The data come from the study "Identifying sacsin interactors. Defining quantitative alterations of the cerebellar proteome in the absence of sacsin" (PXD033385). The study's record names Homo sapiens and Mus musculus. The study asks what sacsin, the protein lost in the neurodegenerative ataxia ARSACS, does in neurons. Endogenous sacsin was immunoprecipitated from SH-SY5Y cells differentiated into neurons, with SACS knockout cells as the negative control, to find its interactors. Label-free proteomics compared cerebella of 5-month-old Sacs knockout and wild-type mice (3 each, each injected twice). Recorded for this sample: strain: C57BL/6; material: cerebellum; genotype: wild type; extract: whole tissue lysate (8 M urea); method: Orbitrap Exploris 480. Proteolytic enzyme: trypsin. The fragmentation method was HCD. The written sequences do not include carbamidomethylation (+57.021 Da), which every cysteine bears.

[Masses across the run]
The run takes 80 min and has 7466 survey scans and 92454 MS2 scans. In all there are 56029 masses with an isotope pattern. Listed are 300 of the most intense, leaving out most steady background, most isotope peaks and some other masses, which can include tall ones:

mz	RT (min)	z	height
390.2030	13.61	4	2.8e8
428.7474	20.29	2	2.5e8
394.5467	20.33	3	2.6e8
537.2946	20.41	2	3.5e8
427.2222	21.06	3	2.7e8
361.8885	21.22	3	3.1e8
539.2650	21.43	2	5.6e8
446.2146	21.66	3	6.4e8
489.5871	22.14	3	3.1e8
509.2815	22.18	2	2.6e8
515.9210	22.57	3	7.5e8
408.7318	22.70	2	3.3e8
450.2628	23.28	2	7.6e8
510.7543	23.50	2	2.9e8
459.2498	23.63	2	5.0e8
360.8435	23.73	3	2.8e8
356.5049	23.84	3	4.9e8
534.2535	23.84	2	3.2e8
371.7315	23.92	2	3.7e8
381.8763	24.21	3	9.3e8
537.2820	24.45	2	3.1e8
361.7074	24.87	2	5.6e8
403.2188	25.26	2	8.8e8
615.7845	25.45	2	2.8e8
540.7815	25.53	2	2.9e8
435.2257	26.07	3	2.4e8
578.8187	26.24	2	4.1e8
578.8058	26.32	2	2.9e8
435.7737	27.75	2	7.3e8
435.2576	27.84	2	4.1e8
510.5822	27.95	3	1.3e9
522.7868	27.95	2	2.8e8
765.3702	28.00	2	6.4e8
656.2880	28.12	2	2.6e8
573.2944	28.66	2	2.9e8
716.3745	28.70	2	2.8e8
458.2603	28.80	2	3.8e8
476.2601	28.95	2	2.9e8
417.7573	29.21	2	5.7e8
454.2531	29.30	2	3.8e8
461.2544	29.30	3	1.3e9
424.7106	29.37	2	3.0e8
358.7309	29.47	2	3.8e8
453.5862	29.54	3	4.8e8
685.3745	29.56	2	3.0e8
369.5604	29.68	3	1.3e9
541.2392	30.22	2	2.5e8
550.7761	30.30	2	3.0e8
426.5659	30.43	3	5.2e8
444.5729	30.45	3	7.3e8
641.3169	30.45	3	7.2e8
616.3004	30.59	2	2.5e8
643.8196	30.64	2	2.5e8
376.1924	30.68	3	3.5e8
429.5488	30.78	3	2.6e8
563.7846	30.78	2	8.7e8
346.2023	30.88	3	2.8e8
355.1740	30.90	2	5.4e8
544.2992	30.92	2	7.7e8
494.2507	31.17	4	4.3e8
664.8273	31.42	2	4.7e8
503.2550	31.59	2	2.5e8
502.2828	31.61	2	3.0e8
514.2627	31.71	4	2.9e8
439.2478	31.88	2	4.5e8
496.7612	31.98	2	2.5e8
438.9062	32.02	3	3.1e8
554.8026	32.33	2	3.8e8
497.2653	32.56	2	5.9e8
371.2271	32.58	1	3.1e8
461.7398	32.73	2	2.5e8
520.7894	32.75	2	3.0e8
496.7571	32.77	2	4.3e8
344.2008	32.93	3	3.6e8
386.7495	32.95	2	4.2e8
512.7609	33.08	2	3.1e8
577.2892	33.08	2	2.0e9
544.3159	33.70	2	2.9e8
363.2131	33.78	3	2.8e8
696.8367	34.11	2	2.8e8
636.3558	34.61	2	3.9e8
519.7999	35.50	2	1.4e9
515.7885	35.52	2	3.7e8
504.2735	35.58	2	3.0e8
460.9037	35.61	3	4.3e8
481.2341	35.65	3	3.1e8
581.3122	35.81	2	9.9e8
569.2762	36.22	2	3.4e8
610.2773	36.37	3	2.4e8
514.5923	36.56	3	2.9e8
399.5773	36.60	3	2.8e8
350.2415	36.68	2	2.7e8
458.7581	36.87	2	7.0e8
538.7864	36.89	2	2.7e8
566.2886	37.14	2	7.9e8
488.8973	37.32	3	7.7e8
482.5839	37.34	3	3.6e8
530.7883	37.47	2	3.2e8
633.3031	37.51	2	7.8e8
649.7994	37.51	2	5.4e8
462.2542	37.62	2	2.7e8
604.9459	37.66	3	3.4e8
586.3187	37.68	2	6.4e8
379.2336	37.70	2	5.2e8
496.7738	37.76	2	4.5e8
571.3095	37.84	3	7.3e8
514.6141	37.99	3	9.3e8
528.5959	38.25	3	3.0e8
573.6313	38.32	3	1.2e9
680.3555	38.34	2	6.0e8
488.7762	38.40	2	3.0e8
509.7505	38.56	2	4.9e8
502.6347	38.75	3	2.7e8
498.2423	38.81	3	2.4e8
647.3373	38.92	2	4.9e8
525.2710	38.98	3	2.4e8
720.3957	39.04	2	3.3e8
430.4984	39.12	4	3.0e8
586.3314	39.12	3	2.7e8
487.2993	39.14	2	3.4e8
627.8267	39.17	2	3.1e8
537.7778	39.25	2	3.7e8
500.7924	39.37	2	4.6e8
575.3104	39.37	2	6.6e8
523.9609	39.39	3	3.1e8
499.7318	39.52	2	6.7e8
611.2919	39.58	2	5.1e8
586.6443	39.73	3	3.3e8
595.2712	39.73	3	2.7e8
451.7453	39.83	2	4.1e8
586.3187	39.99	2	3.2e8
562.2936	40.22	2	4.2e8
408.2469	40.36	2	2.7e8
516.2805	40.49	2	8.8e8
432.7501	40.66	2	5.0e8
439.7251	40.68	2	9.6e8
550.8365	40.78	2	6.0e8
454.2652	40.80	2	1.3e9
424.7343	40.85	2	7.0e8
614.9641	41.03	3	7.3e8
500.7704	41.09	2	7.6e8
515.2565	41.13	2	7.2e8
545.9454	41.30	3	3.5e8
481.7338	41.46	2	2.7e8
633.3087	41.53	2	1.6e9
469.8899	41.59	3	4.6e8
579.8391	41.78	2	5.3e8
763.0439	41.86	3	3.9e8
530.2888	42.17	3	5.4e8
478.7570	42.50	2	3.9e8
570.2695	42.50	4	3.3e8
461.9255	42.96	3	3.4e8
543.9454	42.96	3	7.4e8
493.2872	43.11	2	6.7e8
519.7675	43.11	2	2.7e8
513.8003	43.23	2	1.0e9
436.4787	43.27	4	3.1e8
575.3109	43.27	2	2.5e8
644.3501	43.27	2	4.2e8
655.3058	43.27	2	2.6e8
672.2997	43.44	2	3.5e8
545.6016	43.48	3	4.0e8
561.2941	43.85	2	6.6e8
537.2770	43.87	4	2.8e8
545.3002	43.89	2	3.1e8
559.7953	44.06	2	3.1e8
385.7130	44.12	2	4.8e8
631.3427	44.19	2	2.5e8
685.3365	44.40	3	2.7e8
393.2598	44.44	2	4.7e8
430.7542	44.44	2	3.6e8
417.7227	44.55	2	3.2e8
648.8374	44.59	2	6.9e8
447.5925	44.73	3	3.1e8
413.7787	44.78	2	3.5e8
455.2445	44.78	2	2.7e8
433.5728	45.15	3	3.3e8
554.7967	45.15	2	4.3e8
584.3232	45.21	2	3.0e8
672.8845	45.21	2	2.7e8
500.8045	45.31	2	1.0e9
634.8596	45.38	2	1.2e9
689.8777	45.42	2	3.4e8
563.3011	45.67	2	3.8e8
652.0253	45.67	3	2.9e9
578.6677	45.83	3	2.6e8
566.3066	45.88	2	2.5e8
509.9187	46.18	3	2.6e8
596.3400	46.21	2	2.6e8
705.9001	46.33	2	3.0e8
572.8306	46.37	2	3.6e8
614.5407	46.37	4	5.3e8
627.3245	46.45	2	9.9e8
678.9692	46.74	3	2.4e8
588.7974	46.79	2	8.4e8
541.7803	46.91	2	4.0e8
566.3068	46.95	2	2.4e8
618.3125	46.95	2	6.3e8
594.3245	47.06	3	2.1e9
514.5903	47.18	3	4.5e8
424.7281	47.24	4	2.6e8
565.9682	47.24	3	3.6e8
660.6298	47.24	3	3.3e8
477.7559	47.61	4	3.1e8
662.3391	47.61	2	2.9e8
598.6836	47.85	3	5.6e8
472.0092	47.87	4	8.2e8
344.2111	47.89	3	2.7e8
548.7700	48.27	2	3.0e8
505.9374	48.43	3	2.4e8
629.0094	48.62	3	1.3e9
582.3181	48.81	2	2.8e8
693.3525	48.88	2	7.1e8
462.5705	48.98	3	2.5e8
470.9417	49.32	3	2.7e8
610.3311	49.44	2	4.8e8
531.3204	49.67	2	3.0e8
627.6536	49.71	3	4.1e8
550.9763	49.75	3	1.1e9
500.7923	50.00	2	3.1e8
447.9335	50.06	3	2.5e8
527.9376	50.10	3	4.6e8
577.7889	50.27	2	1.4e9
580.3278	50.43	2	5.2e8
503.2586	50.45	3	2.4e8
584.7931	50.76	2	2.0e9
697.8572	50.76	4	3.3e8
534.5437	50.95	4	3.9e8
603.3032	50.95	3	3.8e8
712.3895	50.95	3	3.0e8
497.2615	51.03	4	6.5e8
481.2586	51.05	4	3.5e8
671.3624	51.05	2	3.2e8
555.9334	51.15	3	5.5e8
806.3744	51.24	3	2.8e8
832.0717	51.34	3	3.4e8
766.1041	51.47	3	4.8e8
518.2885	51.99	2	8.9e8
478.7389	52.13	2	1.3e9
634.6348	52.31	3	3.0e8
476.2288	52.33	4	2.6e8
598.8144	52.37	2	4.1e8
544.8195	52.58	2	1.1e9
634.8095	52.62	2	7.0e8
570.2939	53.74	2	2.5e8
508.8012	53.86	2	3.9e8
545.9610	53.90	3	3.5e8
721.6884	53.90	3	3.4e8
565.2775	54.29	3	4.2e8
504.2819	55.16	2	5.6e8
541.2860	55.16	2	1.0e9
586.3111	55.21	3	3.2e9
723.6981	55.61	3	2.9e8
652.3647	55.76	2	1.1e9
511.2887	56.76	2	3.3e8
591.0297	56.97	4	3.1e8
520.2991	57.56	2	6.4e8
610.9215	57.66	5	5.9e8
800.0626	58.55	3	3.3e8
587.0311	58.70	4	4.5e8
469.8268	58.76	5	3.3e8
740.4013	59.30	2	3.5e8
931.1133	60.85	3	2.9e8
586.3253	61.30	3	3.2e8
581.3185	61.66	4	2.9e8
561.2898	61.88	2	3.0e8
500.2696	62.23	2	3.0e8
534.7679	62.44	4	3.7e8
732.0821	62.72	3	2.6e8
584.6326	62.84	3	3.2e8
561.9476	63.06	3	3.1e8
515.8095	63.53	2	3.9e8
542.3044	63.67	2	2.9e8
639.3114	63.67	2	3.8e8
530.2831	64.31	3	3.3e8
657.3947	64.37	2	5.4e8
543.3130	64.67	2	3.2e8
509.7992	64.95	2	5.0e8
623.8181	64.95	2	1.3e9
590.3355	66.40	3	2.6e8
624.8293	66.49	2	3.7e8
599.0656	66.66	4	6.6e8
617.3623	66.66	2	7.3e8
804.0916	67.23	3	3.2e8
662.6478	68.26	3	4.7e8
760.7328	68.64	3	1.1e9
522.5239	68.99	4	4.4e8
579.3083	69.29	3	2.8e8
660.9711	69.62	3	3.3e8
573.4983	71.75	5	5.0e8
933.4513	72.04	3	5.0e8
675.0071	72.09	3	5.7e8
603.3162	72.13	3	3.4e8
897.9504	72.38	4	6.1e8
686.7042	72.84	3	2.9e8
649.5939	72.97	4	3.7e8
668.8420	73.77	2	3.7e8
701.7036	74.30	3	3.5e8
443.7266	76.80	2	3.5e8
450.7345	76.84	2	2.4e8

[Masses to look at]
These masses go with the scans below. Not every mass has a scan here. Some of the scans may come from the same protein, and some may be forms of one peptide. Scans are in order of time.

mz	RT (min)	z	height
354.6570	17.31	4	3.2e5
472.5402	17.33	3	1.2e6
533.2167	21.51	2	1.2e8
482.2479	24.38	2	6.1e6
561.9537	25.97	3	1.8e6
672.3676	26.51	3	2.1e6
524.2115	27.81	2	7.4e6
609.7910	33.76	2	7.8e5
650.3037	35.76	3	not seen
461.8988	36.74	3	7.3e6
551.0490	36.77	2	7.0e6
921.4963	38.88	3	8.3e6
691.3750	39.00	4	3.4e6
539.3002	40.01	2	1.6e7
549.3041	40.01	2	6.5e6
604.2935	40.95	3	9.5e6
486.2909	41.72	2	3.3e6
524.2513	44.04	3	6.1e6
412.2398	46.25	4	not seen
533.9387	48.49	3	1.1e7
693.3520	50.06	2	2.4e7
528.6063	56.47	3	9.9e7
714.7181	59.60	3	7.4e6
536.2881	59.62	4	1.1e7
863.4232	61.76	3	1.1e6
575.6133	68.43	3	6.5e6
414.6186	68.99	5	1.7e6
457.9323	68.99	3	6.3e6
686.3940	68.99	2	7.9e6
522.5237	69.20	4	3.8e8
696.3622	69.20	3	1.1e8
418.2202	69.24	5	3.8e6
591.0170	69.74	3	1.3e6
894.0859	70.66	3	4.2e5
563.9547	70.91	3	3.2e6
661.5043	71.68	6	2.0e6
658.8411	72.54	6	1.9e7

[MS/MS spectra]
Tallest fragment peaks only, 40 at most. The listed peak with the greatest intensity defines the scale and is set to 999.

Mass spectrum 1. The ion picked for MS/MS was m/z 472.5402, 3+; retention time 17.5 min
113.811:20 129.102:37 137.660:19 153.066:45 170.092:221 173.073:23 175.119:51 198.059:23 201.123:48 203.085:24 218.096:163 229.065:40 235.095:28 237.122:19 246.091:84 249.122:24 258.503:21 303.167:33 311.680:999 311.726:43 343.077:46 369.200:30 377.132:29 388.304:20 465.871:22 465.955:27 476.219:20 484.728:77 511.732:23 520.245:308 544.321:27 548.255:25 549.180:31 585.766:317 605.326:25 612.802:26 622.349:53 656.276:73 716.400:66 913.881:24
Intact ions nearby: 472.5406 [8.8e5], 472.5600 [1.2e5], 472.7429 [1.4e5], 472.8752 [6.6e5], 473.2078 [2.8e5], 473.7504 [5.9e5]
Suggested sequence: NMMAACDPRHGR (very high, 99%)
Source protein: Tubulin beta-4B chain (Tubb4b, P68372) (or a close relative)
Peak assignments:
  175.119 y1+
  203.085 internal-MA
  218.096 a2+
  229.065 b2-NH3+
  246.091 b2+
  303.167 y5-NH3++
  311.680 y5++
  369.200 y3+
  377.132 b3+
  476.219 y8-NH3++
  484.728 y8++
  511.732 y9-NH3++
  520.245 y9++
  585.766 y10++
  605.326 y5-NH3+
  622.349 y5+

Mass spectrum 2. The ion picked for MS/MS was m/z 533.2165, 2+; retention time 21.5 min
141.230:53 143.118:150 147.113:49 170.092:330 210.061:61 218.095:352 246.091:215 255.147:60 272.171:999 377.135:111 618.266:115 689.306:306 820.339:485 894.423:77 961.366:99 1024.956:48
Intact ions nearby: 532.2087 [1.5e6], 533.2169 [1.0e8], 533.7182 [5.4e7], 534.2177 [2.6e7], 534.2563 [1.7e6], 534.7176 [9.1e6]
Relative to scan 1, this peptide measures about 350.18 Da lighter. Shared peaks include scan 1's b2+ and b3+. Moved by the same mass: scan 1's y5+ to 272.171 (y2+ here).
Suggested sequence: NMMAACDPR (very high, 99%)
Source protein: Tubulin beta-4B chain (Tubb4b, P68372) (or a close relative)
Peak assignments:
  218.095 a2+
  246.091 b2+
  255.147 y2-NH3+
  272.171 y2+
  377.135 b3+
  618.266 y5+
  689.306 y6+
  820.339 y7+

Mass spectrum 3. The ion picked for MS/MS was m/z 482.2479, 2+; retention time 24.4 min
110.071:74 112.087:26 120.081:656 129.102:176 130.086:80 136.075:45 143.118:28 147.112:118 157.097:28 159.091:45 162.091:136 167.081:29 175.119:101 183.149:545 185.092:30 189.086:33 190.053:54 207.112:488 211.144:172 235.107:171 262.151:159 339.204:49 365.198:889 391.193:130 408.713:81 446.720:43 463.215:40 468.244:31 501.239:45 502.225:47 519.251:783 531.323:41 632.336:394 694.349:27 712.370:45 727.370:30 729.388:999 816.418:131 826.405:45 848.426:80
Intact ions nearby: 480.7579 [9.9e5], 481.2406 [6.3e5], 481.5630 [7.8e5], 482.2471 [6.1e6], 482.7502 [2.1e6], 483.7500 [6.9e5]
Suggested sequence: FSPIQESR (very high, 99%)
Source protein: Protein piccolo (Pclo, Q9QYX7)
Peak assignments:
  112.087 immonium R-NH3
  120.081 immonium F
  157.097 internal-SP-CO
  167.081 internal-SP-H2O
  175.119 y1+
  183.149 internal-PI-CO
  185.092 internal-SP
  207.112 a2+
  211.144 internal-PI
  235.107 b2+
  262.151 y2+
  339.204 internal-PIQ
  365.198 y6++
  391.193 y3+
  408.713 y7++
  468.244 internal-PIQE
  501.239 y4-H2O+
  502.225 y4-NH3+
  519.251 y4+
  632.336 y5+
  729.388 y6+
  816.418 y7+

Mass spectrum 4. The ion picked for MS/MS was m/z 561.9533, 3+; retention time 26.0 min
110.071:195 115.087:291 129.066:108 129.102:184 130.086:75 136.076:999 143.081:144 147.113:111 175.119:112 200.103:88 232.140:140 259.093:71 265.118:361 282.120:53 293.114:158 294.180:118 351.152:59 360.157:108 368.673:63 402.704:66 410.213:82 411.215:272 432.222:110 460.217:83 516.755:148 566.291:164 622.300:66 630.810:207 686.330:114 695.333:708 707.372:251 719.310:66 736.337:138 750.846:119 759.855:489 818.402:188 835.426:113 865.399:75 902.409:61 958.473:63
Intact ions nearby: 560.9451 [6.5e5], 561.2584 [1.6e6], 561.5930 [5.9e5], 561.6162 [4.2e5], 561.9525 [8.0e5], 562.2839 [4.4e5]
Suggested sequence: SGHKPDNIQGNLEFK (very high, 99%)
Source protein: ATP-dependent translocase ABCB1 (Abcb1a, P21447)
Peak assignments:
  110.071 immonium H
  129.102 y1-H2O+
  130.086 y1-NH3+
  147.113 y1+
  282.120 b3+
  294.180 y2+
  360.157 b7-NH3++
  368.673 b7++
  410.213 b4+
  622.300 b6+
  707.372 y6+
  719.310 b7-NH3+
  736.337 b7+
  818.402 y7-NH3+
  835.426 y7+

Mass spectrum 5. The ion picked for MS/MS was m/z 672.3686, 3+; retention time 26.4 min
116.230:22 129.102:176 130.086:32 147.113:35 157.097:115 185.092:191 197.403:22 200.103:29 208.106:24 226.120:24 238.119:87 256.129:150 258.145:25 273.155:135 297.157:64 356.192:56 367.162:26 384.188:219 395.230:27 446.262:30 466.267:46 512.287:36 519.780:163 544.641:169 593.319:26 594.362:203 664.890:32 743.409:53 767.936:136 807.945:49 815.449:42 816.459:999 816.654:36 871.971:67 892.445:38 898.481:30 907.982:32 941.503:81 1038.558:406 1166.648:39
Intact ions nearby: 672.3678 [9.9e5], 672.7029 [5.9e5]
Suggested sequence: SPAQPPVTAKPPAQQAGLEK (high, 90%)
Source protein: Protein piccolo (Pclo, Q9QYX7)
Peak assignments:
  129.102 y1-H2O+
  130.086 y1-NH3+
  147.113 y1+
  157.097 a2+
  185.092 b2+
  200.103 internal-AQ
  226.120 internal-QP
  238.119 b3-H2O+
  256.129 b3+
  258.145 y2-H2O+
  297.157 internal-PAQ
  356.192 a4+
  367.162 b4-NH3+
  384.188 b4+
  395.230 internal-PPVT
  446.262 y4+
  466.267 internal-PPVTA
  519.780 y10++
  594.362 internal-PPVTAK
  767.936 y15++
  807.945 y16-NH3++
  816.459 y16++
  871.971 y17-NH3++
  941.503 y9+
  1038.558 y10+
  1166.648 y11+

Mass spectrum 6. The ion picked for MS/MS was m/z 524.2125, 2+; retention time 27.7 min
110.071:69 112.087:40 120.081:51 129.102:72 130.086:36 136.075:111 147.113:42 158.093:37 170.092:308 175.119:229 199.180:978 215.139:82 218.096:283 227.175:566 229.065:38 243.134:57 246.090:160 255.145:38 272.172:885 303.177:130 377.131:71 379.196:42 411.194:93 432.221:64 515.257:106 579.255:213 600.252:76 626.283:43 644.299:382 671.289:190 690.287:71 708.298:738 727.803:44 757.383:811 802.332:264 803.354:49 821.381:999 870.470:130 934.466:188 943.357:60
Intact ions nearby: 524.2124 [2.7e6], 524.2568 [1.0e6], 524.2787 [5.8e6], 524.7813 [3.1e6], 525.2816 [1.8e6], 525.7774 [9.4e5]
Compared with scan 2, the neutral mass is about 18.01 Da lighter. Recurring here: that scan's b2+, b3+ and y2+. Shifted by that mass: scan 2's y5+ to 600.252, y6+ to 671.289, y7+ to 802.332.
Suggested sequence: NMMAACD[Dehydrated]PR (high, 90%)
Source protein: Tubulin beta-4B chain (Tubb4b, P68372) (or a close relative)
Peak assignments:
  112.087 immonium R-NH3
  158.093 y1-NH3+
  175.119 y1+
  218.096 a2+
  229.065 b2-NH3+
  246.090 b2+
  255.145 y2-NH3+
  272.172 y2+
  377.131 b3+
  600.252 y5+
  671.289 y6+
  802.332 y7+

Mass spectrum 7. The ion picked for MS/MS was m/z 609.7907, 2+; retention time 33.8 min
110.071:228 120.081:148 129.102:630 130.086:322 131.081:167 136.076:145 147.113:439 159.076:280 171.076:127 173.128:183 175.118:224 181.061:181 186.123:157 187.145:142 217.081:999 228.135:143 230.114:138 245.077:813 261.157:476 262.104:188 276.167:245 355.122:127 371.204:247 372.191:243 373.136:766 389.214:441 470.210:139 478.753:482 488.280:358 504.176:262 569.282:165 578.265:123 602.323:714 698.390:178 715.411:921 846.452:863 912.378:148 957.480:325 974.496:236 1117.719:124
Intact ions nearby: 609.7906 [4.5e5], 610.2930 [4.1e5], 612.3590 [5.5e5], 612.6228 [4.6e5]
Suggested sequence: DEQMLNVQNK (very high, 99%)
Source protein: Tubulin beta-4B chain (Tubb4b, P68372) (or a close relative)
Peak assignments:
  129.102 y1-H2O+
  130.086 y1-NH3+
  147.113 y1+
  217.081 a2+
  228.135 internal-LN
  245.077 b2+
  261.157 y2+
  355.122 b3-H2O+
  371.204 y3-H2O+
  372.191 y3-NH3+
  373.136 b3+
  389.214 y3+
  488.280 y4+
  504.176 b4+
  602.323 y5+
  698.390 y6-NH3+
  715.411 y6+
  846.452 y7+
  957.480 y8-NH3+

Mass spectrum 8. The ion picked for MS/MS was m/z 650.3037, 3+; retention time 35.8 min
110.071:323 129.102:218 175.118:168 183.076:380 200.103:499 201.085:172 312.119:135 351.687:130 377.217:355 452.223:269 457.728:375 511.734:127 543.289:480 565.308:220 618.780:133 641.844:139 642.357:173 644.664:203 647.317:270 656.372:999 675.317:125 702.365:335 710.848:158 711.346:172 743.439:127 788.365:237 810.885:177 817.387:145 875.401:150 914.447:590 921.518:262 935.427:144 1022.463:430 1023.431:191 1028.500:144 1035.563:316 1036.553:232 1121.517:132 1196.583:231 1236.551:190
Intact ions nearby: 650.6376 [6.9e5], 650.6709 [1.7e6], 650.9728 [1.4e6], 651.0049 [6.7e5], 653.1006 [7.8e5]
Suggested sequence: AQEAEALDVSFGHSSSSAR (very high, 99%)
Source protein: Protein piccolo (Pclo, Q9QYX7)
Peak assignments:
  110.071 immonium H
  175.118 y1+
  183.076 b2-NH3+
  200.103 b2+
  312.119 b3-NH3+
  511.734 y10++
  618.780 y12++
  675.317 y13++
  710.848 y14++
  711.346 y14++ 13C
  788.365 y8+
  810.885 y16++
  875.401 y17++
  935.427 y9+
  1022.463 y10+
  1121.517 y11+
  1236.551 y12+
Probably co-isolated: SRIADLPPANPDHIGGYR/3 at m/z 650.34, with y4+ 452.223, b5+ 543.289, y5+ 565.308, b6+ 656.372, y6+ 702.365, y7+ 817.387, y8+ 914.447, y11+ 1196.583

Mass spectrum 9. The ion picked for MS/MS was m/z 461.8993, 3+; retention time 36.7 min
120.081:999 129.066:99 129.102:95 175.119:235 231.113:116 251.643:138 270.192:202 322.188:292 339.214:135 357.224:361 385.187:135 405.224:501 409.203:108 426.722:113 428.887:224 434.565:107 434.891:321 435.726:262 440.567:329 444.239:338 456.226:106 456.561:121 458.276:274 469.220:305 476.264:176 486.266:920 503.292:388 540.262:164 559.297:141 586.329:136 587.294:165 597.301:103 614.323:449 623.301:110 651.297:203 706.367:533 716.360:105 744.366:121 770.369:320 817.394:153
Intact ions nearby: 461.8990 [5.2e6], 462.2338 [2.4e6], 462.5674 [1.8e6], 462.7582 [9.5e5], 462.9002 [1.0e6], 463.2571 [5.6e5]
Suggested sequence: RISEQFT[Dehydrated]AM[Oxidation]FR (high, 90%)
Source protein: Tubulin beta-4B chain (Tubb4b, P68372) (or a close relative)
Peak assignments:
  120.081 immonium F
  175.119 y1+
  231.113 internal-FT[Dehydrated]
  270.192 b2+
  322.188 y2+
  339.214 b3-H2O+
  357.224 b3+
  405.224 y3-CH4SO+
  440.567 p-CH4SO+++
  456.226 p-NH3+++
  456.561 p-NH3+++ 13C
  469.220 y3+
  476.264 y4-CH4SO+
  486.266 b4+
  540.262 y4+
  559.297 y5-CH4SO+
  586.329 a5+
  597.301 b5-NH3+
  614.323 b5+
  623.301 y5+
  706.367 y6-CH4SO+
  744.366 b6-NH3+
  770.369 y6+

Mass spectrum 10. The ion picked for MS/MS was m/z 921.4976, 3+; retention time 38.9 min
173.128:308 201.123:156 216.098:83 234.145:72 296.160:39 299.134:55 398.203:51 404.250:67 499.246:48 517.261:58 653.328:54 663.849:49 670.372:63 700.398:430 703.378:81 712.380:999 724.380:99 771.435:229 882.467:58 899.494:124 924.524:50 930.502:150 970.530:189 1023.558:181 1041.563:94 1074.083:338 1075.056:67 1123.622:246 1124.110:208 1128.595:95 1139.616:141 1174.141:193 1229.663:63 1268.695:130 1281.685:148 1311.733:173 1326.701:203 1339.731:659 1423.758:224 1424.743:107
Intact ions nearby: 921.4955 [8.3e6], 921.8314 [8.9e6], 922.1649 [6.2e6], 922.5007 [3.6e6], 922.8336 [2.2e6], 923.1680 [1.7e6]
Suggested sequence: SISQTVTGRPLQAPPTSAAQAPAQGLSK (very high, 99%)
Source protein: Protein piccolo (Pclo, Q9QYX7)
Peak assignments:
  173.128 a2+
  201.123 b2+
  216.098 internal-SQ
  234.145 y2+
  296.160 internal-PPT
  398.203 b4-H2O+
  404.250 y4+
  499.246 b5-H2O+
  517.261 b5+
  663.849 y14++
  670.372 b13++
  700.398 y7+
  703.378 y15-H2O++
  712.380 y15++
  771.435 y8+
  882.467 y9-NH3+
  899.494 y9+
  930.502 b9+
  970.530 y10+
  1023.558 y21++
  1041.563 y11+
  1074.083 y22++
  1123.622 y23++
  1128.595 y12+
  1174.141 y24++
  1268.695 b12+
  1281.685 y26++
  1311.733 a13+
  1326.701 y14+
  1339.731 b13+
  1423.758 y15+

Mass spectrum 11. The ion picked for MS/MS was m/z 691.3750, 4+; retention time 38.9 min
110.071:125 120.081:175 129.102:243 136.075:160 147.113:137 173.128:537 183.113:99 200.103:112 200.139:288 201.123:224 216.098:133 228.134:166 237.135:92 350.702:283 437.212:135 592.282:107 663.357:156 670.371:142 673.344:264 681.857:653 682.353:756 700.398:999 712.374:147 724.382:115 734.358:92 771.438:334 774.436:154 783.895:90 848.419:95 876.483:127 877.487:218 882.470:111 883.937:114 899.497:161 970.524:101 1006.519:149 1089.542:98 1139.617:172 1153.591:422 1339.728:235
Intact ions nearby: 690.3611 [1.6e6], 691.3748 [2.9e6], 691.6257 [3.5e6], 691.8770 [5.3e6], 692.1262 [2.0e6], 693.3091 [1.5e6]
Same neutral mass as scan 10, in a different charge state and at about the same time. Shared peaks include that scan's b2+, b13+, b13++, y7+, y8+, y9+, y10+ and y15++.
Suggested sequence: SISQTVTGRPLQAPPTSAAQAPAQGLSK (high, 90%)
Source protein: Protein piccolo (Pclo, Q9QYX7)
Peak assignments:
  129.102 y1-H2O+
  147.113 y1+
  173.128 a2+
  183.113 b2-H2O+
  201.123 b2+
  350.702 y7++
  670.371 b13++
  700.398 y7+
  712.374 y15++
  771.438 y8+
  882.470 y9-NH3+
  899.497 y9+
  970.524 y10+
  1339.728 b13+

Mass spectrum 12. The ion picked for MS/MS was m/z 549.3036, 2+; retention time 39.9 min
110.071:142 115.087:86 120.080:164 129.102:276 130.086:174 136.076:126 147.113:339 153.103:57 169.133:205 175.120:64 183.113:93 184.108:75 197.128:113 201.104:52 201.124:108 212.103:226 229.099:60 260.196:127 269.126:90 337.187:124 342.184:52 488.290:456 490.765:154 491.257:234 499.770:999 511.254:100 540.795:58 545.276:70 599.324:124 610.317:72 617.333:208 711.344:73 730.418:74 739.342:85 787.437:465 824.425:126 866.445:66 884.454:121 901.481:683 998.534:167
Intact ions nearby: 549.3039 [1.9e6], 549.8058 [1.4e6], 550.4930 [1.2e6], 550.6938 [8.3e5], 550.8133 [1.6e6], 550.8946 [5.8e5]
Suggested sequence: VPNGIEPMLK (very high, 99%)
Source protein: Cullin-5 (Cul5, Q9D5V5)
Peak assignments:
  129.102 y1-H2O+
  130.086 y1-NH3+
  147.113 y1+
  169.133 a2+
  184.108 internal-PN-CO
  197.128 b2+
  201.104 internal-PM-CO
  212.103 internal-PN
  229.099 internal-PM
  260.196 y2+
  269.126 internal-PNG
  342.184 internal-PML
  488.290 y4+
  490.765 y9-H2O++
  491.257 y9-NH3++
  499.770 y9++
  511.254 internal-PNGIE
  540.795 p-NH3++
  599.324 y5-H2O+
  610.317 b6+
  617.333 y5+
  730.418 y6+
  787.437 y7+
  884.454 y8-NH3+
  901.481 y8+
  998.534 y9+

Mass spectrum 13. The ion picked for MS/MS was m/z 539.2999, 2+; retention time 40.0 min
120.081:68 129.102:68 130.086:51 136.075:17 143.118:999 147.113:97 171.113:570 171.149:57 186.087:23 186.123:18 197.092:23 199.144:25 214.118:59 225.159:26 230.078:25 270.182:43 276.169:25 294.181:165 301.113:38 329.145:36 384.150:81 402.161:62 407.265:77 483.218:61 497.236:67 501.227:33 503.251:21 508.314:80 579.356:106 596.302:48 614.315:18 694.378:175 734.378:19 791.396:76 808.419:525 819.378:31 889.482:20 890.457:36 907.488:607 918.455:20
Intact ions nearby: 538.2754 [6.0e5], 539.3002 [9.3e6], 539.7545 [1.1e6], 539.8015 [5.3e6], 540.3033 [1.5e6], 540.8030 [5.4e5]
Suggested sequence: AVVNDATIFK (very high, 99%)
Source protein: Cullin-5 (Cul5, Q9D5V5)
Peak assignments:
  120.081 immonium F
  129.102 y1-H2O+
  130.086 y1-NH3+
  143.118 a2+
  147.113 y1+
  171.113 b2+
  171.149 internal-VV-CO
  186.123 internal-VN-CO
  199.144 internal-VV
  214.118 internal-VN
  230.078 internal-ND
  270.182 b3+
  276.169 y2-H2O+
  294.181 y2+
  301.113 internal-NDA
  329.145 internal-VND
  402.161 internal-NDAT
  407.265 y3+
  508.314 y4+
  694.378 y6+
  791.396 y7-NH3+
  808.419 y7+
  889.482 y8-H2O+
  890.457 y8-NH3+
  907.488 y8+

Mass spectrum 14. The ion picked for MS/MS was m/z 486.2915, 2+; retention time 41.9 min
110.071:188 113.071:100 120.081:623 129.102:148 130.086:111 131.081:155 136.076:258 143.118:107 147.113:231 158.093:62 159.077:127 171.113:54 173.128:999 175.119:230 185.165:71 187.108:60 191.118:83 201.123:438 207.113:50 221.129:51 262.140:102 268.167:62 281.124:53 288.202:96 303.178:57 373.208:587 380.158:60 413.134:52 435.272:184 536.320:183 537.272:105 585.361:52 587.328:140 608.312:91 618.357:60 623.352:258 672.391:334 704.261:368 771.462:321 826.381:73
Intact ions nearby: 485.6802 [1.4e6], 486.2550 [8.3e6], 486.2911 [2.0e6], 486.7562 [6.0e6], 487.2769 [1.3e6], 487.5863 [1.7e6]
Suggested sequence: SLVSVLPEK (very high, 99%)
Source protein: Protein piccolo (Pclo, Q9QYX7)
Peak assignments:
  129.102 y1-H2O+
  130.086 y1-NH3+
  147.113 y1+
  173.128 a2+
  187.108 internal-VS
  201.123 b2+
  373.208 y3+
  585.361 y5+
  672.391 y6+
  771.462 y7+
Probably co-isolated: SGSHGYDMSTFIR/3 at m/z 486.55, with y1+ 175.119, y2+ 288.202, y3+ 435.272, y4+ 536.320, y5+ 623.352, b7+ 704.261

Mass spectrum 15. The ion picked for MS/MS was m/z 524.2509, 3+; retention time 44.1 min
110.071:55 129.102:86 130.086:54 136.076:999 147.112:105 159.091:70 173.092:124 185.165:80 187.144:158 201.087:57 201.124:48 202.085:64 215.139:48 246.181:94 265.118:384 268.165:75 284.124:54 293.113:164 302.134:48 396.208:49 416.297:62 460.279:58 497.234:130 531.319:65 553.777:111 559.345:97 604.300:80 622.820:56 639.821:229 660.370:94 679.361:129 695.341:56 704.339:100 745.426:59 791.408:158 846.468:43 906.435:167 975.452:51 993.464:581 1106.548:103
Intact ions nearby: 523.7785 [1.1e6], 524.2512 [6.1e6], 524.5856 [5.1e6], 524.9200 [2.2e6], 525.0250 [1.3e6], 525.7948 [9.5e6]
Suggested sequence: YEATISDMEDRLK (very high, 99%)
Source protein: Myosin-14 (Myh14, Q6URW6)
Peak assignments:
  129.102 y1-H2O+
  130.086 y1-NH3+
  136.076 immonium Y
  147.112 y1+
  173.092 internal-AT
  187.144 internal-TI-CO
  201.124 internal-IS
  215.139 internal-TI
  265.118 a2+
  293.113 b2+
  396.208 y6++
  416.297 y3+
  497.234 y8++
  531.319 y4+
  553.777 y9++
  604.300 y10++
  639.821 y11++
  660.370 y5+
  695.341 y12-H2O++
  704.339 y12++
  791.408 y6+
  906.435 y7+
  975.452 y8-H2O+
  993.464 y8+
  1106.548 y9+
Probably co-isolated: EATWVVDVK/2 at m/z 523.78, with b2+ 201.087, y2+ 246.181, b3+ 302.134, y4+ 460.279, y5+ 559.345, y6+ 745.426, y7+ 846.468

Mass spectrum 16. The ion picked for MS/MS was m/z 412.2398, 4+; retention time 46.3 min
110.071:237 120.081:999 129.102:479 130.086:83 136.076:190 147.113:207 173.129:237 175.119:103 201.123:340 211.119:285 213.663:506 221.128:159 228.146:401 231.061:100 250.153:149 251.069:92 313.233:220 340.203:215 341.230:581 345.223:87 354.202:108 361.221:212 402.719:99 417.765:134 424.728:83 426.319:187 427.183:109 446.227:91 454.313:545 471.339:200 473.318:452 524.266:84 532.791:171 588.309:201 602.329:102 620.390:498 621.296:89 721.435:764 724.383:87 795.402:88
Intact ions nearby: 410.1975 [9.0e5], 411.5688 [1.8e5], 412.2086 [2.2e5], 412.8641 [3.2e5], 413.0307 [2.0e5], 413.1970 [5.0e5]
Suggested sequence: ARLLQDDITFGLRK (very high, 99%)
Source protein: Protein piccolo (Pclo, Q9QYX7)
Peak assignments:
  120.081 immonium F
  129.102 y1-H2O+
  130.086 y1-NH3+
  147.113 y1+
  211.119 b2-NH3+
  228.146 b2+
  231.061 internal-DD
  313.233 a3+
  341.230 b3+
  361.221 y6++
  417.765 y7++
  426.319 a4+
  454.313 b4+
  473.318 y4+
  532.791 y9++
  588.309 y10-NH3++
  620.390 y5+
  721.435 y6+
  795.402 b7-NH3+

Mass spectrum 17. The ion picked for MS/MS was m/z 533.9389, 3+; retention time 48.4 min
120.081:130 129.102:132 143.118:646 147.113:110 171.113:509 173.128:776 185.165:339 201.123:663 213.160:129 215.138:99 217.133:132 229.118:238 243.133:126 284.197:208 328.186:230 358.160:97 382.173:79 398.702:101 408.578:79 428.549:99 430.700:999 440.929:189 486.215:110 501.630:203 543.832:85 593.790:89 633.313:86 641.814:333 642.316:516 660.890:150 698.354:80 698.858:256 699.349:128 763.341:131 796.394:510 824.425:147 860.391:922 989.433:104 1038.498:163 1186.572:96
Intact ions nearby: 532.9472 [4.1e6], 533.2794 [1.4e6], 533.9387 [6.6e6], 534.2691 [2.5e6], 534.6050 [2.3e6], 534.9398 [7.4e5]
Suggested sequence: AVLVDLEPGT[Dehydrated]M[Oxidation]DSVR (very low, 15%); alternatively AVLVDLEPGTM[Oxidation]DS[Dehydrated]VR (very low, 10%); alternatively AVLVDLEPGTM[Oxidation]D[Dehydrated]SVR (very low, 10%)
Positional isomers that this scan does not fully resolve.
Source protein: Tubulin beta-4B chain (Tubb4b, P68372) (or a close relative), if the peptide is right
Peak assignments (top candidate):
  143.118 a2+
  171.113 b2+
  284.197 b3+
  328.186 internal-LVD
  358.160 internal-DLE
  382.173 y7++
  398.702 y8-CH4SO++
  430.700 y8++
  486.215 y9-H2O++
  642.316 y6-CH4SO+
  763.341 y7+
  796.394 y8-CH4SO+
  860.391 y8+
  989.433 y9+

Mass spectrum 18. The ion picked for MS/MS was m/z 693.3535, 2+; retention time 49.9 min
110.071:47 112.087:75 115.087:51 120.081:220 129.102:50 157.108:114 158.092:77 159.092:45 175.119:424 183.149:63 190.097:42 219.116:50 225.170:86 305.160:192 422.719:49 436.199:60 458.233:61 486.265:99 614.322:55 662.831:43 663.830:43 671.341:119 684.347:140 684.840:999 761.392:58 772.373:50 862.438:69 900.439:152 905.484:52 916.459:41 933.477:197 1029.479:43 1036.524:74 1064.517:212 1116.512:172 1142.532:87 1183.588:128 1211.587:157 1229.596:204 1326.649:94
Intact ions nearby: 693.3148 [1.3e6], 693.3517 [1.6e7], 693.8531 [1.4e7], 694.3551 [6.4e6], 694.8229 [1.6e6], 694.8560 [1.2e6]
Compared with scan 9, this peptide measures about 2.02 Da heavier. Recurring here: that scan's b4+, b5+ and y1+. Moved by the same mass: scan 9's y6+ to 772.373.
Suggested sequence: RISEQFTAMFR (very high, 99%)
Source protein: Tubulin beta-4B chain (Tubb4b, P68372) (or a close relative)
Peak assignments:
  112.087 immonium R-NH3
  120.081 immonium F
  157.108 y1-H2O+
  158.092 y1-NH3+
  175.119 y1+
  305.160 y2-NH3+
  422.719 b7-H2O++
  436.199 y3-NH3+
  458.233 b8-H2O++
  486.265 b4+
  614.322 b5+
  684.347 p-H2O++
  684.840 p-NH3++
  761.392 b6+
  772.373 y6+
  862.438 b7+
  900.439 y7+
  905.484 a8+
  933.477 b8+
  1029.479 y8+
  1036.524 a9+
  1064.517 b9+
  1116.512 y9+
  1183.588 a10+
  1211.587 b10+
  1229.596 y10+

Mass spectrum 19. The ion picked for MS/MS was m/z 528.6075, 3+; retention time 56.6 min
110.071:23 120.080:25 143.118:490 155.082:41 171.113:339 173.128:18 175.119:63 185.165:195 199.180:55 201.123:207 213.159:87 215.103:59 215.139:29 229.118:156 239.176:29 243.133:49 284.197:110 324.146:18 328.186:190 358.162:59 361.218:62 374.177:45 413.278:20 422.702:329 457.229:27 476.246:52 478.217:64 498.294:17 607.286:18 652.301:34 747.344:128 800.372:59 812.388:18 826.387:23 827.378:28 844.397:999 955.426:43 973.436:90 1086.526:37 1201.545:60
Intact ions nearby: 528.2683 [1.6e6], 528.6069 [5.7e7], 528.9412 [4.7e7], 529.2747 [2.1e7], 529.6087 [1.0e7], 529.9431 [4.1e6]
Suggested sequence: AVLVDLEPGT[Dehydrated]MDSVR (high, 85%)
Source protein: Tubulin beta-4B chain (Tubb4b, P68372) (or a close relative)
Peak assignments:
  143.118 a2+
  155.082 internal-PG
  171.113 b2+
  175.119 y1+
  185.165 internal-VL-CO
  201.123 internal-DL-CO
  213.159 internal-VL
  215.103 internal-VD
  215.139 internal-LE-CO
  229.118 internal-DL
  243.133 internal-LE
  284.197 b3+
  328.186 internal-LVD
  358.162 internal-DLE
  361.218 y3+
  374.177 y7++
  422.702 y8++
  457.229 internal-VDLE
  476.246 y4+
  478.217 y9-H2O++
  498.294 b5+
  607.286 y5+
  747.344 y7+
  826.387 y8-H2O+
  827.378 y8-NH3+
  844.397 y8+
  955.426 y9-H2O+
  973.436 y9+
  1086.526 y10+
  1201.545 y11+

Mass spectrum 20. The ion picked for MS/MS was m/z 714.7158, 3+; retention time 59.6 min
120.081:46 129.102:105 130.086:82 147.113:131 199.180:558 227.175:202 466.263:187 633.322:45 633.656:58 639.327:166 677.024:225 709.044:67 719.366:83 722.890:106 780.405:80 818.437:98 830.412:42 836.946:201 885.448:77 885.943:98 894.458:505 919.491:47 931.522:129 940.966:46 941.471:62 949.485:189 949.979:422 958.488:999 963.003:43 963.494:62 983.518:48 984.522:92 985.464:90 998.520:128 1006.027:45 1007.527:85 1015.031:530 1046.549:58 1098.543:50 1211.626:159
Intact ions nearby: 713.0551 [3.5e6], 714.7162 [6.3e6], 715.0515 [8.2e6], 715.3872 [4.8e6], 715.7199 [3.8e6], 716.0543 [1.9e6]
Suggested sequence: ILQDIDRELDLVERESAK (very high, 99%)
Source protein: Protein piccolo (Pclo, Q9QYX7)
Peak assignments:
  129.102 y1-H2O+
  130.086 y1-NH3+
  147.113 y1+
  199.180 a2+
  227.175 b2+
  466.263 y8++
  639.327 y16+++
  677.024 y17+++
  709.044 p-NH3+++
  719.366 y6+
  722.890 y12++
  780.405 y13++
  818.437 y7+
  836.946 y14++
  885.448 y15-H2O++
  885.943 y15-NH3++
  894.458 y15++
  919.491 b15++
  931.522 y8+
  949.485 y16-H2O++
  949.979 y16-NH3++
  958.488 y16++
  963.003 b16++
  983.518 b8+
  998.520 b17++
  1006.027 y17-H2O++
  1015.031 y17++
  1046.549 y9+
  1211.626 b10+

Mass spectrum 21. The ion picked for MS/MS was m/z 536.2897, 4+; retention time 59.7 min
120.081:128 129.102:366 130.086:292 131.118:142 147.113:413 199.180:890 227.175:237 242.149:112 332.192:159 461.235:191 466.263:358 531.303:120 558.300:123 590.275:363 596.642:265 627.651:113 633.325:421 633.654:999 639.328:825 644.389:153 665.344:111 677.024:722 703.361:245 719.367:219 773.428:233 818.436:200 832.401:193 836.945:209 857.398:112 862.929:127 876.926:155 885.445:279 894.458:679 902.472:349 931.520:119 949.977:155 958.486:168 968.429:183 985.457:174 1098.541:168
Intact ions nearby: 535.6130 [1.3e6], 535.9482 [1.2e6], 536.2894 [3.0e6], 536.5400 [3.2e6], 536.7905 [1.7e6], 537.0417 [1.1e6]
Same neutral mass as scan 20, in a different charge state and at about the same time. The peaks in common include that scan's y7+, y8+, y8++, y14++, y15++, y16++, y16+++ and y17+++.
Suggested sequence: ILQDIDRELDLVERESAK (high, 90%)
Source protein: Protein piccolo (Pclo, Q9QYX7)
Peak assignments:
  129.102 y1-H2O+
  130.086 y1-NH3+
  147.113 y1+
  199.180 a2+
  227.175 b2+
  242.149 internal-LQ
  466.263 y8++
  558.300 y14+++
  596.642 y15+++
  639.328 y16+++
  677.024 y17+++
  719.367 y6+
  818.436 y7+
  836.945 y14++
  894.458 y15++
  931.520 y8+
  949.977 y16-NH3++
  958.486 y16++

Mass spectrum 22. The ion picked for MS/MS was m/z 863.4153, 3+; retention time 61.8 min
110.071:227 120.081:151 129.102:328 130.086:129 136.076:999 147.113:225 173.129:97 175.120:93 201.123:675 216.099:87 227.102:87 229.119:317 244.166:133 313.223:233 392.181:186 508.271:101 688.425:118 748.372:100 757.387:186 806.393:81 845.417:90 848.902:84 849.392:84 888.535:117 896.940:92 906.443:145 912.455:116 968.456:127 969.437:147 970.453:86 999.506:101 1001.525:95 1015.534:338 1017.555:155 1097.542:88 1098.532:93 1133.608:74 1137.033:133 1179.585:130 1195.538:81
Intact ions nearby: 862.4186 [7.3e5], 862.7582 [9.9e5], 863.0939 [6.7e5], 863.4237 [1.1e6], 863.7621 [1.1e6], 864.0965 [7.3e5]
Suggested sequence: DLYANTVLSGGSTMYPGIADRMQK (high, 90%)
Source protein: Beta-actin-like protein 2 (ACTBL2, Q562R1, Homo sapiens)
Peak assignments:
  129.102 y1-H2O+
  130.086 y1-NH3+
  136.076 immonium Y
  147.113 y1+
  201.123 a2+
  216.099 internal-NT
  229.119 b2+
  392.181 b3+
  508.271 y9++
  748.372 y6+
  906.443 y17++
  1015.534 y9+

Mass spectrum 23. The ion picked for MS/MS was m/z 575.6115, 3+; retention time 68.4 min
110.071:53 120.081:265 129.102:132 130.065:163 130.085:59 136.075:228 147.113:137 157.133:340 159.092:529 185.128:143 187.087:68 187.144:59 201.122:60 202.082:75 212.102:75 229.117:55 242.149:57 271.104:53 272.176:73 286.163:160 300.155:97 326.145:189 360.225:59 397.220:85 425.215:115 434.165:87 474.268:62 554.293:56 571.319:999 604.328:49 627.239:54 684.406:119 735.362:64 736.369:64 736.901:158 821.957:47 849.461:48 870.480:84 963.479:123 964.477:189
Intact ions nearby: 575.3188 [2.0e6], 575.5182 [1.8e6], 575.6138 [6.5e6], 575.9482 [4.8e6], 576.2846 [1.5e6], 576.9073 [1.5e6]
Suggested sequence: NSS[Formyl]YFVEWIPNNVK (low, 40%)
Source protein: Tubulin beta-4B chain (Tubb4b, P68372) (or a close relative), if the peptide is right
Peak assignments:
  120.081 immonium F
  129.102 y1-H2O+
  130.085 y1-NH3+
  136.075 immonium Y
  147.113 y1+
  159.092 immonium W
  201.122 internal-VE-CO
  202.082 b2+
  212.102 internal-PN
  229.117 internal-VE
  286.163 y5++
  326.145 internal-PNN
  360.225 y3+
  397.220 internal-WIP
  425.215 internal-PNNV
  474.268 y4+
  554.293 y5-NH3+
  571.319 y5+
  627.239 b5+
  684.406 y6+
  870.480 y7+

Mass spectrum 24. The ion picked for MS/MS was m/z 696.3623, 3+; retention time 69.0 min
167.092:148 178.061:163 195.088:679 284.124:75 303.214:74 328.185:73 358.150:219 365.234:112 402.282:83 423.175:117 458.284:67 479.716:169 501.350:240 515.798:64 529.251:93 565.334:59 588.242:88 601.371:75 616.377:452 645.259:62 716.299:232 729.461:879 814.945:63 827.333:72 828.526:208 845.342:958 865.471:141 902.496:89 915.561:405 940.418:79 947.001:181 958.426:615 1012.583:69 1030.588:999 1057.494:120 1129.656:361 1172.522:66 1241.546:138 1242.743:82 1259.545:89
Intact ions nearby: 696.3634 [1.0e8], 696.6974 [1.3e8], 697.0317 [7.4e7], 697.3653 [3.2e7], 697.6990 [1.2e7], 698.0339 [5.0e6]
Suggested sequence: GHYTEGAELVDSVLDVVRK (very high, 99%)
Source protein: Tubulin beta-4B chain (Tubb4b, P68372) (or a close relative)
Peak assignments:
  167.092 a2+
  195.088 b2+
  303.214 y2+
  328.185 internal-LVD
  358.150 b3+
  365.234 y6++
  402.282 y3+
  423.175 b8++
  458.284 y8++
  479.716 b9++
  501.350 y4+
  515.798 y9++
  529.251 b10++
  565.334 y10++
  588.242 b5+
  616.377 y5+
  645.259 b6+
  716.299 b7+
  729.461 y6+
  814.945 y15++
  827.333 b8-H2O+
  828.526 y7+
  845.342 b8+
  865.471 y16++
  915.561 y8+
  940.418 b9-H2O+
  947.001 y17++
  958.426 b9+
  1012.583 y9-H2O+
  1030.588 y9+
  1057.494 b10+
  1129.656 y10+
  1172.522 b11+
  1241.546 b12-H2O+
  1242.743 y11+
  1259.545 b12+

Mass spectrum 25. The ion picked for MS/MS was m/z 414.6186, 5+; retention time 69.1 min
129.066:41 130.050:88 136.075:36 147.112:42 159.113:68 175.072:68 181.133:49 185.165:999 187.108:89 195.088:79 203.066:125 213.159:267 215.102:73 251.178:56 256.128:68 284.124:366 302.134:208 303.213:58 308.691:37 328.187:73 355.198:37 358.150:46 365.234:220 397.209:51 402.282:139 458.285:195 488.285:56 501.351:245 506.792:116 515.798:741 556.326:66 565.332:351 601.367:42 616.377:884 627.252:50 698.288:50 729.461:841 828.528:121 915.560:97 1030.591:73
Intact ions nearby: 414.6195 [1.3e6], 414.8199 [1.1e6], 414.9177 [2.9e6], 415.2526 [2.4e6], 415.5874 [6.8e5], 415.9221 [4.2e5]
Relative to scan 24, this peptide measures about 18.01 Da lighter. The peaks in common include scan 24's y6+, y6++, y7+, y8+, y8++, y9+, y9++ and y10++. Shifted by that mass: that scan's b6+ to 627.252, b7+ to 698.288.
Suggested sequence: GHYT[Dehydrated]EGAELVDSVLDVVRK (moderate, 65%); alternatively GHYTE[Dehydrated]GAELVDSVLDVVRK (very low, 25%)
Positional isomers that this scan does not fully resolve.
Source protein: Tubulin beta-4B chain (Tubb4b, P68372) (or a close relative)
Peak assignments (top candidate):
  129.066 internal-GA
  136.075 immonium Y
  147.112 y1+
  159.113 internal-SV-CO
  175.072 internal-DS-CO
  185.165 internal-LV-CO
  187.108 internal-SV
  195.088 b2+
  203.066 internal-DS
  213.159 internal-LV
  215.102 internal-VD
  251.178 y4++
  284.124 internal-VDS-H2O
  302.134 internal-VDS
  303.213 y2+
  308.691 y5++
  328.187 internal-LVD
  358.150 b3+
  365.234 y6++
  402.282 y3+
  458.285 y8++
  501.351 y4+
  506.792 y9-H2O++
  515.798 y9++
  556.326 y10-H2O++
  565.332 y10++
  616.377 y5+
  627.252 b6+
  698.288 b7+
  729.461 y6+
  828.528 y7+
  915.560 y8+
  1030.591 y9+

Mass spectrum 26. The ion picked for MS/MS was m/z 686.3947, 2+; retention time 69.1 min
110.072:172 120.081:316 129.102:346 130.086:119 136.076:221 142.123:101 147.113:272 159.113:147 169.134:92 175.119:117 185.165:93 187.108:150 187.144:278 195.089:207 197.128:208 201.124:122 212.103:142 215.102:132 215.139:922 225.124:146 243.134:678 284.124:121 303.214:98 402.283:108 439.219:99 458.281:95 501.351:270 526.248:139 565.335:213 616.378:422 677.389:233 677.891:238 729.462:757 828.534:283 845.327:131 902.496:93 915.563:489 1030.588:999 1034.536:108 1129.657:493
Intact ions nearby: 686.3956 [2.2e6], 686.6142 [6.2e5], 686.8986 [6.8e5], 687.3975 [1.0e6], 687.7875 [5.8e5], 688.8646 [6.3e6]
Against scan 24, this peptide measures about 715.29 Da lighter. Shared peaks include scan 24's y5+, y6+, y7+, y8+, y8++, y9+, y10+ and y10++. Moved by the same mass: scan 24's b9+ to 243.134 (b2+ here).
Suggested sequence: ELVDSVLDVVRK (very high, 99%)
Source protein: Tubulin beta-4B chain (Tubb4b, P68372) (or a close relative)
Peak assignments:
  129.102 y1-H2O+
  130.086 y1-NH3+
  147.113 y1+
  159.113 internal-SV-CO
  187.108 internal-SV
  215.102 internal-VD
  215.139 a2+
  225.124 b2-H2O+
  243.134 b2+
  303.214 y2+
  402.283 y3+
  439.219 b4-H2O+
  458.281 y8++
  501.351 y4+
  526.248 b5-H2O+
  565.335 y10++
  616.378 y5+
  677.389 p-H2O++
  677.891 p-H2O++ 13C
  729.462 y6+
  828.534 y7+
  915.563 y8+
  1030.588 y9+
  1129.657 y10+

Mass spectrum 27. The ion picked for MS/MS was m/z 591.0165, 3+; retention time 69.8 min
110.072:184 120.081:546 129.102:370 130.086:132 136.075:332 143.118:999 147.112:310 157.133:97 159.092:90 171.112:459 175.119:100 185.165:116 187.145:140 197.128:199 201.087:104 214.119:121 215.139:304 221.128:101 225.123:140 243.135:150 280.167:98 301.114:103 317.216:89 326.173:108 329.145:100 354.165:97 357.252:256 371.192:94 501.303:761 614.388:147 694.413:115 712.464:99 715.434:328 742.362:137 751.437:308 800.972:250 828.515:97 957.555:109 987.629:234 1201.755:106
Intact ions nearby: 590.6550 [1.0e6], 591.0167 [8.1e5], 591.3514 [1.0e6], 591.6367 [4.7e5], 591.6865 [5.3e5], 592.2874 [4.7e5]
Compared with scan 13, this peptide measures about 693.44 Da heavier. The peaks in common include that scan's b2+ and y1+. Moved by the same mass: scan 13's y2+ to 987.629 (y8+ here), y4+ to 1201.755 (y10+ here).
Suggested sequence: AVVNDATIFKLELPLK (very high, 99%)
Source protein: Cullin-5 (Cul5, Q9D5V5)
Peak assignments:
  120.081 immonium F
  129.102 y1-H2O+
  130.086 y1-NH3+
  143.118 a2+
  147.112 y1+
  171.112 b2+
  187.145 internal-TI-CO
  197.128 internal-TI-H2O
  214.119 internal-VN
  215.139 internal-TI
  225.123 internal-LE-H2O
  243.135 internal-LE
  301.114 internal-NDA
  329.145 internal-VND
  357.252 y3+
  694.413 y12++
  712.464 y6+
  751.437 y13++
  800.972 y14++
  987.629 y8+
  1201.755 y10+

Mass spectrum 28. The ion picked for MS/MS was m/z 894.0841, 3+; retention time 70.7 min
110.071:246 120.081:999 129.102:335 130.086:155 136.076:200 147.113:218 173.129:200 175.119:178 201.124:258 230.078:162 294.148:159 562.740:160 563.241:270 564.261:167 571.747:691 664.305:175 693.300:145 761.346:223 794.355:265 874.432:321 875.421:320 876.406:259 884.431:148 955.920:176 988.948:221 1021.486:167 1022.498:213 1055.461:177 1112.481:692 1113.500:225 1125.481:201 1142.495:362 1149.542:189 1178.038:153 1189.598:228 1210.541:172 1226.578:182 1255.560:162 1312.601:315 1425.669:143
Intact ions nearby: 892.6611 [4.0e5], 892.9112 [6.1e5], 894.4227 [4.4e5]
Suggested sequence: QNHYQELNDILSLGNFTESTDGGK (high, 90%)
Source protein: Gamma-aminobutyric acid type B receptor subunit 2 (Gabbr2, Q80T41)
Peak assignments:
  110.071 immonium H
  120.081 immonium F
  129.102 y1-H2O+
  130.086 y1-NH3+
  136.076 immonium Y
  147.113 y1+
  173.129 internal-LS-CO
  201.124 internal-LS
  230.078 internal-ND
  562.740 b9-H2O++
  563.241 b9-NH3++
  564.261 y6+
  571.747 b9++
  693.300 y7+
  794.355 y8+
  875.421 y17-H2O++
  884.431 y17++
  1055.461 y10+
  1112.481 y11+
  1125.481 b9-NH3+
  1142.495 b9+
  1210.541 b21++
  1255.560 b10+
  1312.601 y13+
  1425.669 y14+

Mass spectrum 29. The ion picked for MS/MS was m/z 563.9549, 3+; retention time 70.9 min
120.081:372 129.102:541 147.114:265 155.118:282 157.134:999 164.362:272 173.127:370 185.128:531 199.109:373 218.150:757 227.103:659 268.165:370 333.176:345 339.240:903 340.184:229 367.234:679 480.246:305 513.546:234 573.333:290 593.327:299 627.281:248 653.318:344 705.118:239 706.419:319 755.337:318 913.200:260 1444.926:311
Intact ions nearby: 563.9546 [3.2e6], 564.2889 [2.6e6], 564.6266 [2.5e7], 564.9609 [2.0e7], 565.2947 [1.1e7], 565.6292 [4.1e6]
Suggested sequence: ALTVPE[Dehydrated]LTQQM[Oxidation]FDAK (low, 55%); alternatively ALT[Dehydrated]VPELTQQM[Oxidation]FDAK (very low, 15%); alternatively ALTVPELT[Dehydrated]QQM[Oxidation]FDAK (very low, 15%)
Positional isomers that this scan does not fully resolve.
Source protein: Tubulin beta-4B chain (Tubb4b, P68372) (or a close relative)
Peak assignments (top candidate):
  120.081 immonium F
  129.102 y1-H2O+
  147.114 y1+
  157.134 a2+
  185.128 b2+
  218.150 y2+
  268.165 b3-H2O+
  333.176 y3+
  367.234 b4-H2O+
  480.246 y4+
  593.327 b6+
  627.281 y5+
  653.318 y11++
  706.419 b7+
  755.337 y6+

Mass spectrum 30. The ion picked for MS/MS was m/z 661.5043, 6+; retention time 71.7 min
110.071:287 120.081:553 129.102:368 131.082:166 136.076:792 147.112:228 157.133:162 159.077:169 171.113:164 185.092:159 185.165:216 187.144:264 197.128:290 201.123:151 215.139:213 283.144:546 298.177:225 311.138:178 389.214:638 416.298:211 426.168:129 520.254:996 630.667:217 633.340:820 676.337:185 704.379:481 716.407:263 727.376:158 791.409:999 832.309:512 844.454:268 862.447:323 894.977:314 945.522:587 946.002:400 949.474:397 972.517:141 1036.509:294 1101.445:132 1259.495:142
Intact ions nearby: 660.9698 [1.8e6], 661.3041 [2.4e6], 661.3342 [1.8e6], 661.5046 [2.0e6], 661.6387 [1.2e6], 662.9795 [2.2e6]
Suggested sequence: LTTPTYGDLNHLVSATM[Oxidation]SGVTTCLRFPGQLNADLRK (low, 60%)
Source protein: Tubulin beta-4B chain (Tubb4b, P68372) (or a close relative), if the peptide is right
Peak assignments:
  110.071 immonium H
  120.081 immonium F
  129.102 y1-H2O+
  136.076 immonium Y
  147.112 y1+
  187.144 a2+
  197.128 b2-H2O+
  215.139 b2+
  298.177 b3-H2O+
  416.298 y3+
  630.667 y16+++
  716.407 y6+
  844.454 y14++
  894.977 y15++
Probably co-isolated: YFDSFGDLSSASAIMGNAK/3 at m/z 660.97, with b2+ 311.138, y4+ 389.214, b3+ 426.168, y5+ 520.254, y6+ 633.340, y7+ 704.379, y8+ 791.409, b7+ 832.309, y9+ 862.447, y10+ 949.474, y11+ 1036.509

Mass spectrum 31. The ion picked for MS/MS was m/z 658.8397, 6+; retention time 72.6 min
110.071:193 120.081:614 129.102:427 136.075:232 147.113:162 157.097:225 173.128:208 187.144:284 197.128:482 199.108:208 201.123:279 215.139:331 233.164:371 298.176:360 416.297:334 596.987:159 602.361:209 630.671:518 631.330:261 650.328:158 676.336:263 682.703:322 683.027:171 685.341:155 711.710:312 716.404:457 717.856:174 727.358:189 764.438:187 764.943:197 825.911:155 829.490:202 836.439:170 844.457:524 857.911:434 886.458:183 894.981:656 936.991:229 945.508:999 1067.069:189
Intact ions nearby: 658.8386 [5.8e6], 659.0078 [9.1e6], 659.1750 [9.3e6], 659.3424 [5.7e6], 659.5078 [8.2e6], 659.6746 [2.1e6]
Suggested sequence: LTTPTYGDLNHLVSATMSGVTTCLRFPGQLNADLRK (high, 90%)
Source protein: Tubulin beta-4B chain (Tubb4b, P68372) (or a close relative)
Peak assignments:
  110.071 immonium H
  120.081 immonium F
  129.102 y1-H2O+
  136.075 immonium Y
  147.113 y1+
  157.097 internal-GV
  173.128 internal-VT-CO
  187.144 a2+
  197.128 b2-H2O+
  199.108 internal-TP
  201.123 internal-VT
  215.139 b2+
  298.176 b3-H2O+
  416.297 y3+
  596.987 y15+++
  602.361 y5+
  630.671 y16+++
  682.703 y18+++
  711.710 y19+++
  716.404 y6+
  764.438 y13++
  764.943 y13++ 13C
  829.490 y7+
  844.457 y14++
  886.458 y15-NH3++
  894.981 y15++
  936.991 y16-NH3++
  945.508 y16++
  1067.069 y19++

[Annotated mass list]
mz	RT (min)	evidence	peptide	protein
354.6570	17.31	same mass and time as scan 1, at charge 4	NMMAACDPRHGR	Tubb4b (or a close relative)
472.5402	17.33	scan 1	NMMAACDPRHGR	Tubb4b (or a close relative)
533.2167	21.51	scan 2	NMMAACDPR	Tubb4b (or a close relative)
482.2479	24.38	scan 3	FSPIQESR	Pclo
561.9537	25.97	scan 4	SGHKPDNIQGNLEFK	Abcb1a
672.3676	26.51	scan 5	SPAQPPVTAKPPAQQAGLEK	Pclo
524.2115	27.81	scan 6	NMMAACD[Dehydrated]PR	Tubb4b (or a close relative)
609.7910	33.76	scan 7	DEQMLNVQNK	Tubb4b (or a close relative)
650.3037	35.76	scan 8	AQEAEALDVSFGHSSSSAR	Pclo
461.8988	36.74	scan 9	RISEQFT[Dehydrated]AM[Oxidation]FR	Tubb4b (or a close relative)
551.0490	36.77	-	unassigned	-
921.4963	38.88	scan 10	SISQTVTGRPLQAPPTSAAQAPAQGLSK	Pclo
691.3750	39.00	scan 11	SISQTVTGRPLQAPPTSAAQAPAQGLSK	Pclo
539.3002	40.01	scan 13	AVVNDATIFK	Cul5
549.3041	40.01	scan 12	VPNGIEPMLK	Cul5
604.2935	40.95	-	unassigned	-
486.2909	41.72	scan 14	SLVSVLPEK	Pclo
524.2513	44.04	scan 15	YEATISDMEDRLK	Myh14
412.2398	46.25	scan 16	ARLLQDDITFGLRK	Pclo
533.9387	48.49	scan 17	AVLVDLEPGT[Dehydrated]M[Oxidation]DSVR (only a guess)	Tubb4b (or a close relative), if the peptide is right
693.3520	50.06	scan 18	RISEQFTAMFR	Tubb4b (or a close relative)
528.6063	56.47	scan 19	AVLVDLEPGT[Dehydrated]MDSVR	Tubb4b (or a close relative)
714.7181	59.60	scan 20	ILQDIDRELDLVERESAK	Pclo
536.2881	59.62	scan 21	ILQDIDRELDLVERESAK	Pclo
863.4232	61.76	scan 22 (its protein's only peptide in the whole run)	DLYANTVLSGGSTMYPGIADRMQK	ACTBL2 (rests on one peptide)
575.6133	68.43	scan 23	NSS[Formyl]YFVEWIPNNVK (only a guess)	Tubb4b (or a close relative), if the peptide is right
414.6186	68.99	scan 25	GHYT[Dehydrated]EGAELVDSVLDVVRK (site uncertain)	Tubb4b (or a close relative)
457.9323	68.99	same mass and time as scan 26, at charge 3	ELVDSVLDVVRK	Tubb4b (or a close relative)
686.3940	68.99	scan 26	ELVDSVLDVVRK	Tubb4b (or a close relative)
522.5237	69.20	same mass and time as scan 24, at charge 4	GHYTEGAELVDSVLDVVRK	Tubb4b (or a close relative)
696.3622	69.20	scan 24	GHYTEGAELVDSVLDVVRK	Tubb4b (or a close relative)
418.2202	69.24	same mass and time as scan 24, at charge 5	GHYTEGAELVDSVLDVVRK	Tubb4b (or a close relative)
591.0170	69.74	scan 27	AVVNDATIFKLELPLK	Cul5
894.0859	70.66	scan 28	QNHYQELNDILSLGNFTESTDGGK	Gabbr2
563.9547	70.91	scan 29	ALTVPE[Dehydrated]LTQQM[Oxidation]FDAK (site uncertain)	Tubb4b (or a close relative)
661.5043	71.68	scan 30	LTTPTYGDLNHLVSATM[Oxidation]SGVTTCLRFPGQLNADLRK (uncertain)	Tubb4b (or a close relative), if the peptide is right
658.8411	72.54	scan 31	LTTPTYGDLNHLVSATMSGVTTCLRFPGQLNADLRK	Tubb4b (or a close relative)

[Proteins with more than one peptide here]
- Scans 1, 2, 6, 7, 9, 18, 19, 24, 25, 26, 29 and 31: 9 peptides of Tubulin beta-4B chain (Tubb4b, P68372). These scans cover residues 63-77, 104-122, 217-252, 283-309, 327-336 and 380-390 of its 445 residues. Each could also come from a close relative. Scans 17, 23 and 30 may belong here too.
- Scans 3, 5, 8, 10, 11, 14, 16, 20 and 21: 7 peptides of Protein piccolo (Pclo, Q9QYX7). These scans cover residues 299-318, 502-529, 1138-1146, 3690-3707, 4131-4138, 4162-4175 and 4246-4264 of its 5068 residues.
- Scans 12, 13 and 27: 3 peptides of Cullin-5 (Cul5, Q9D5V5). These scans cover residues 303-312 and 375-390 of its 780 residues.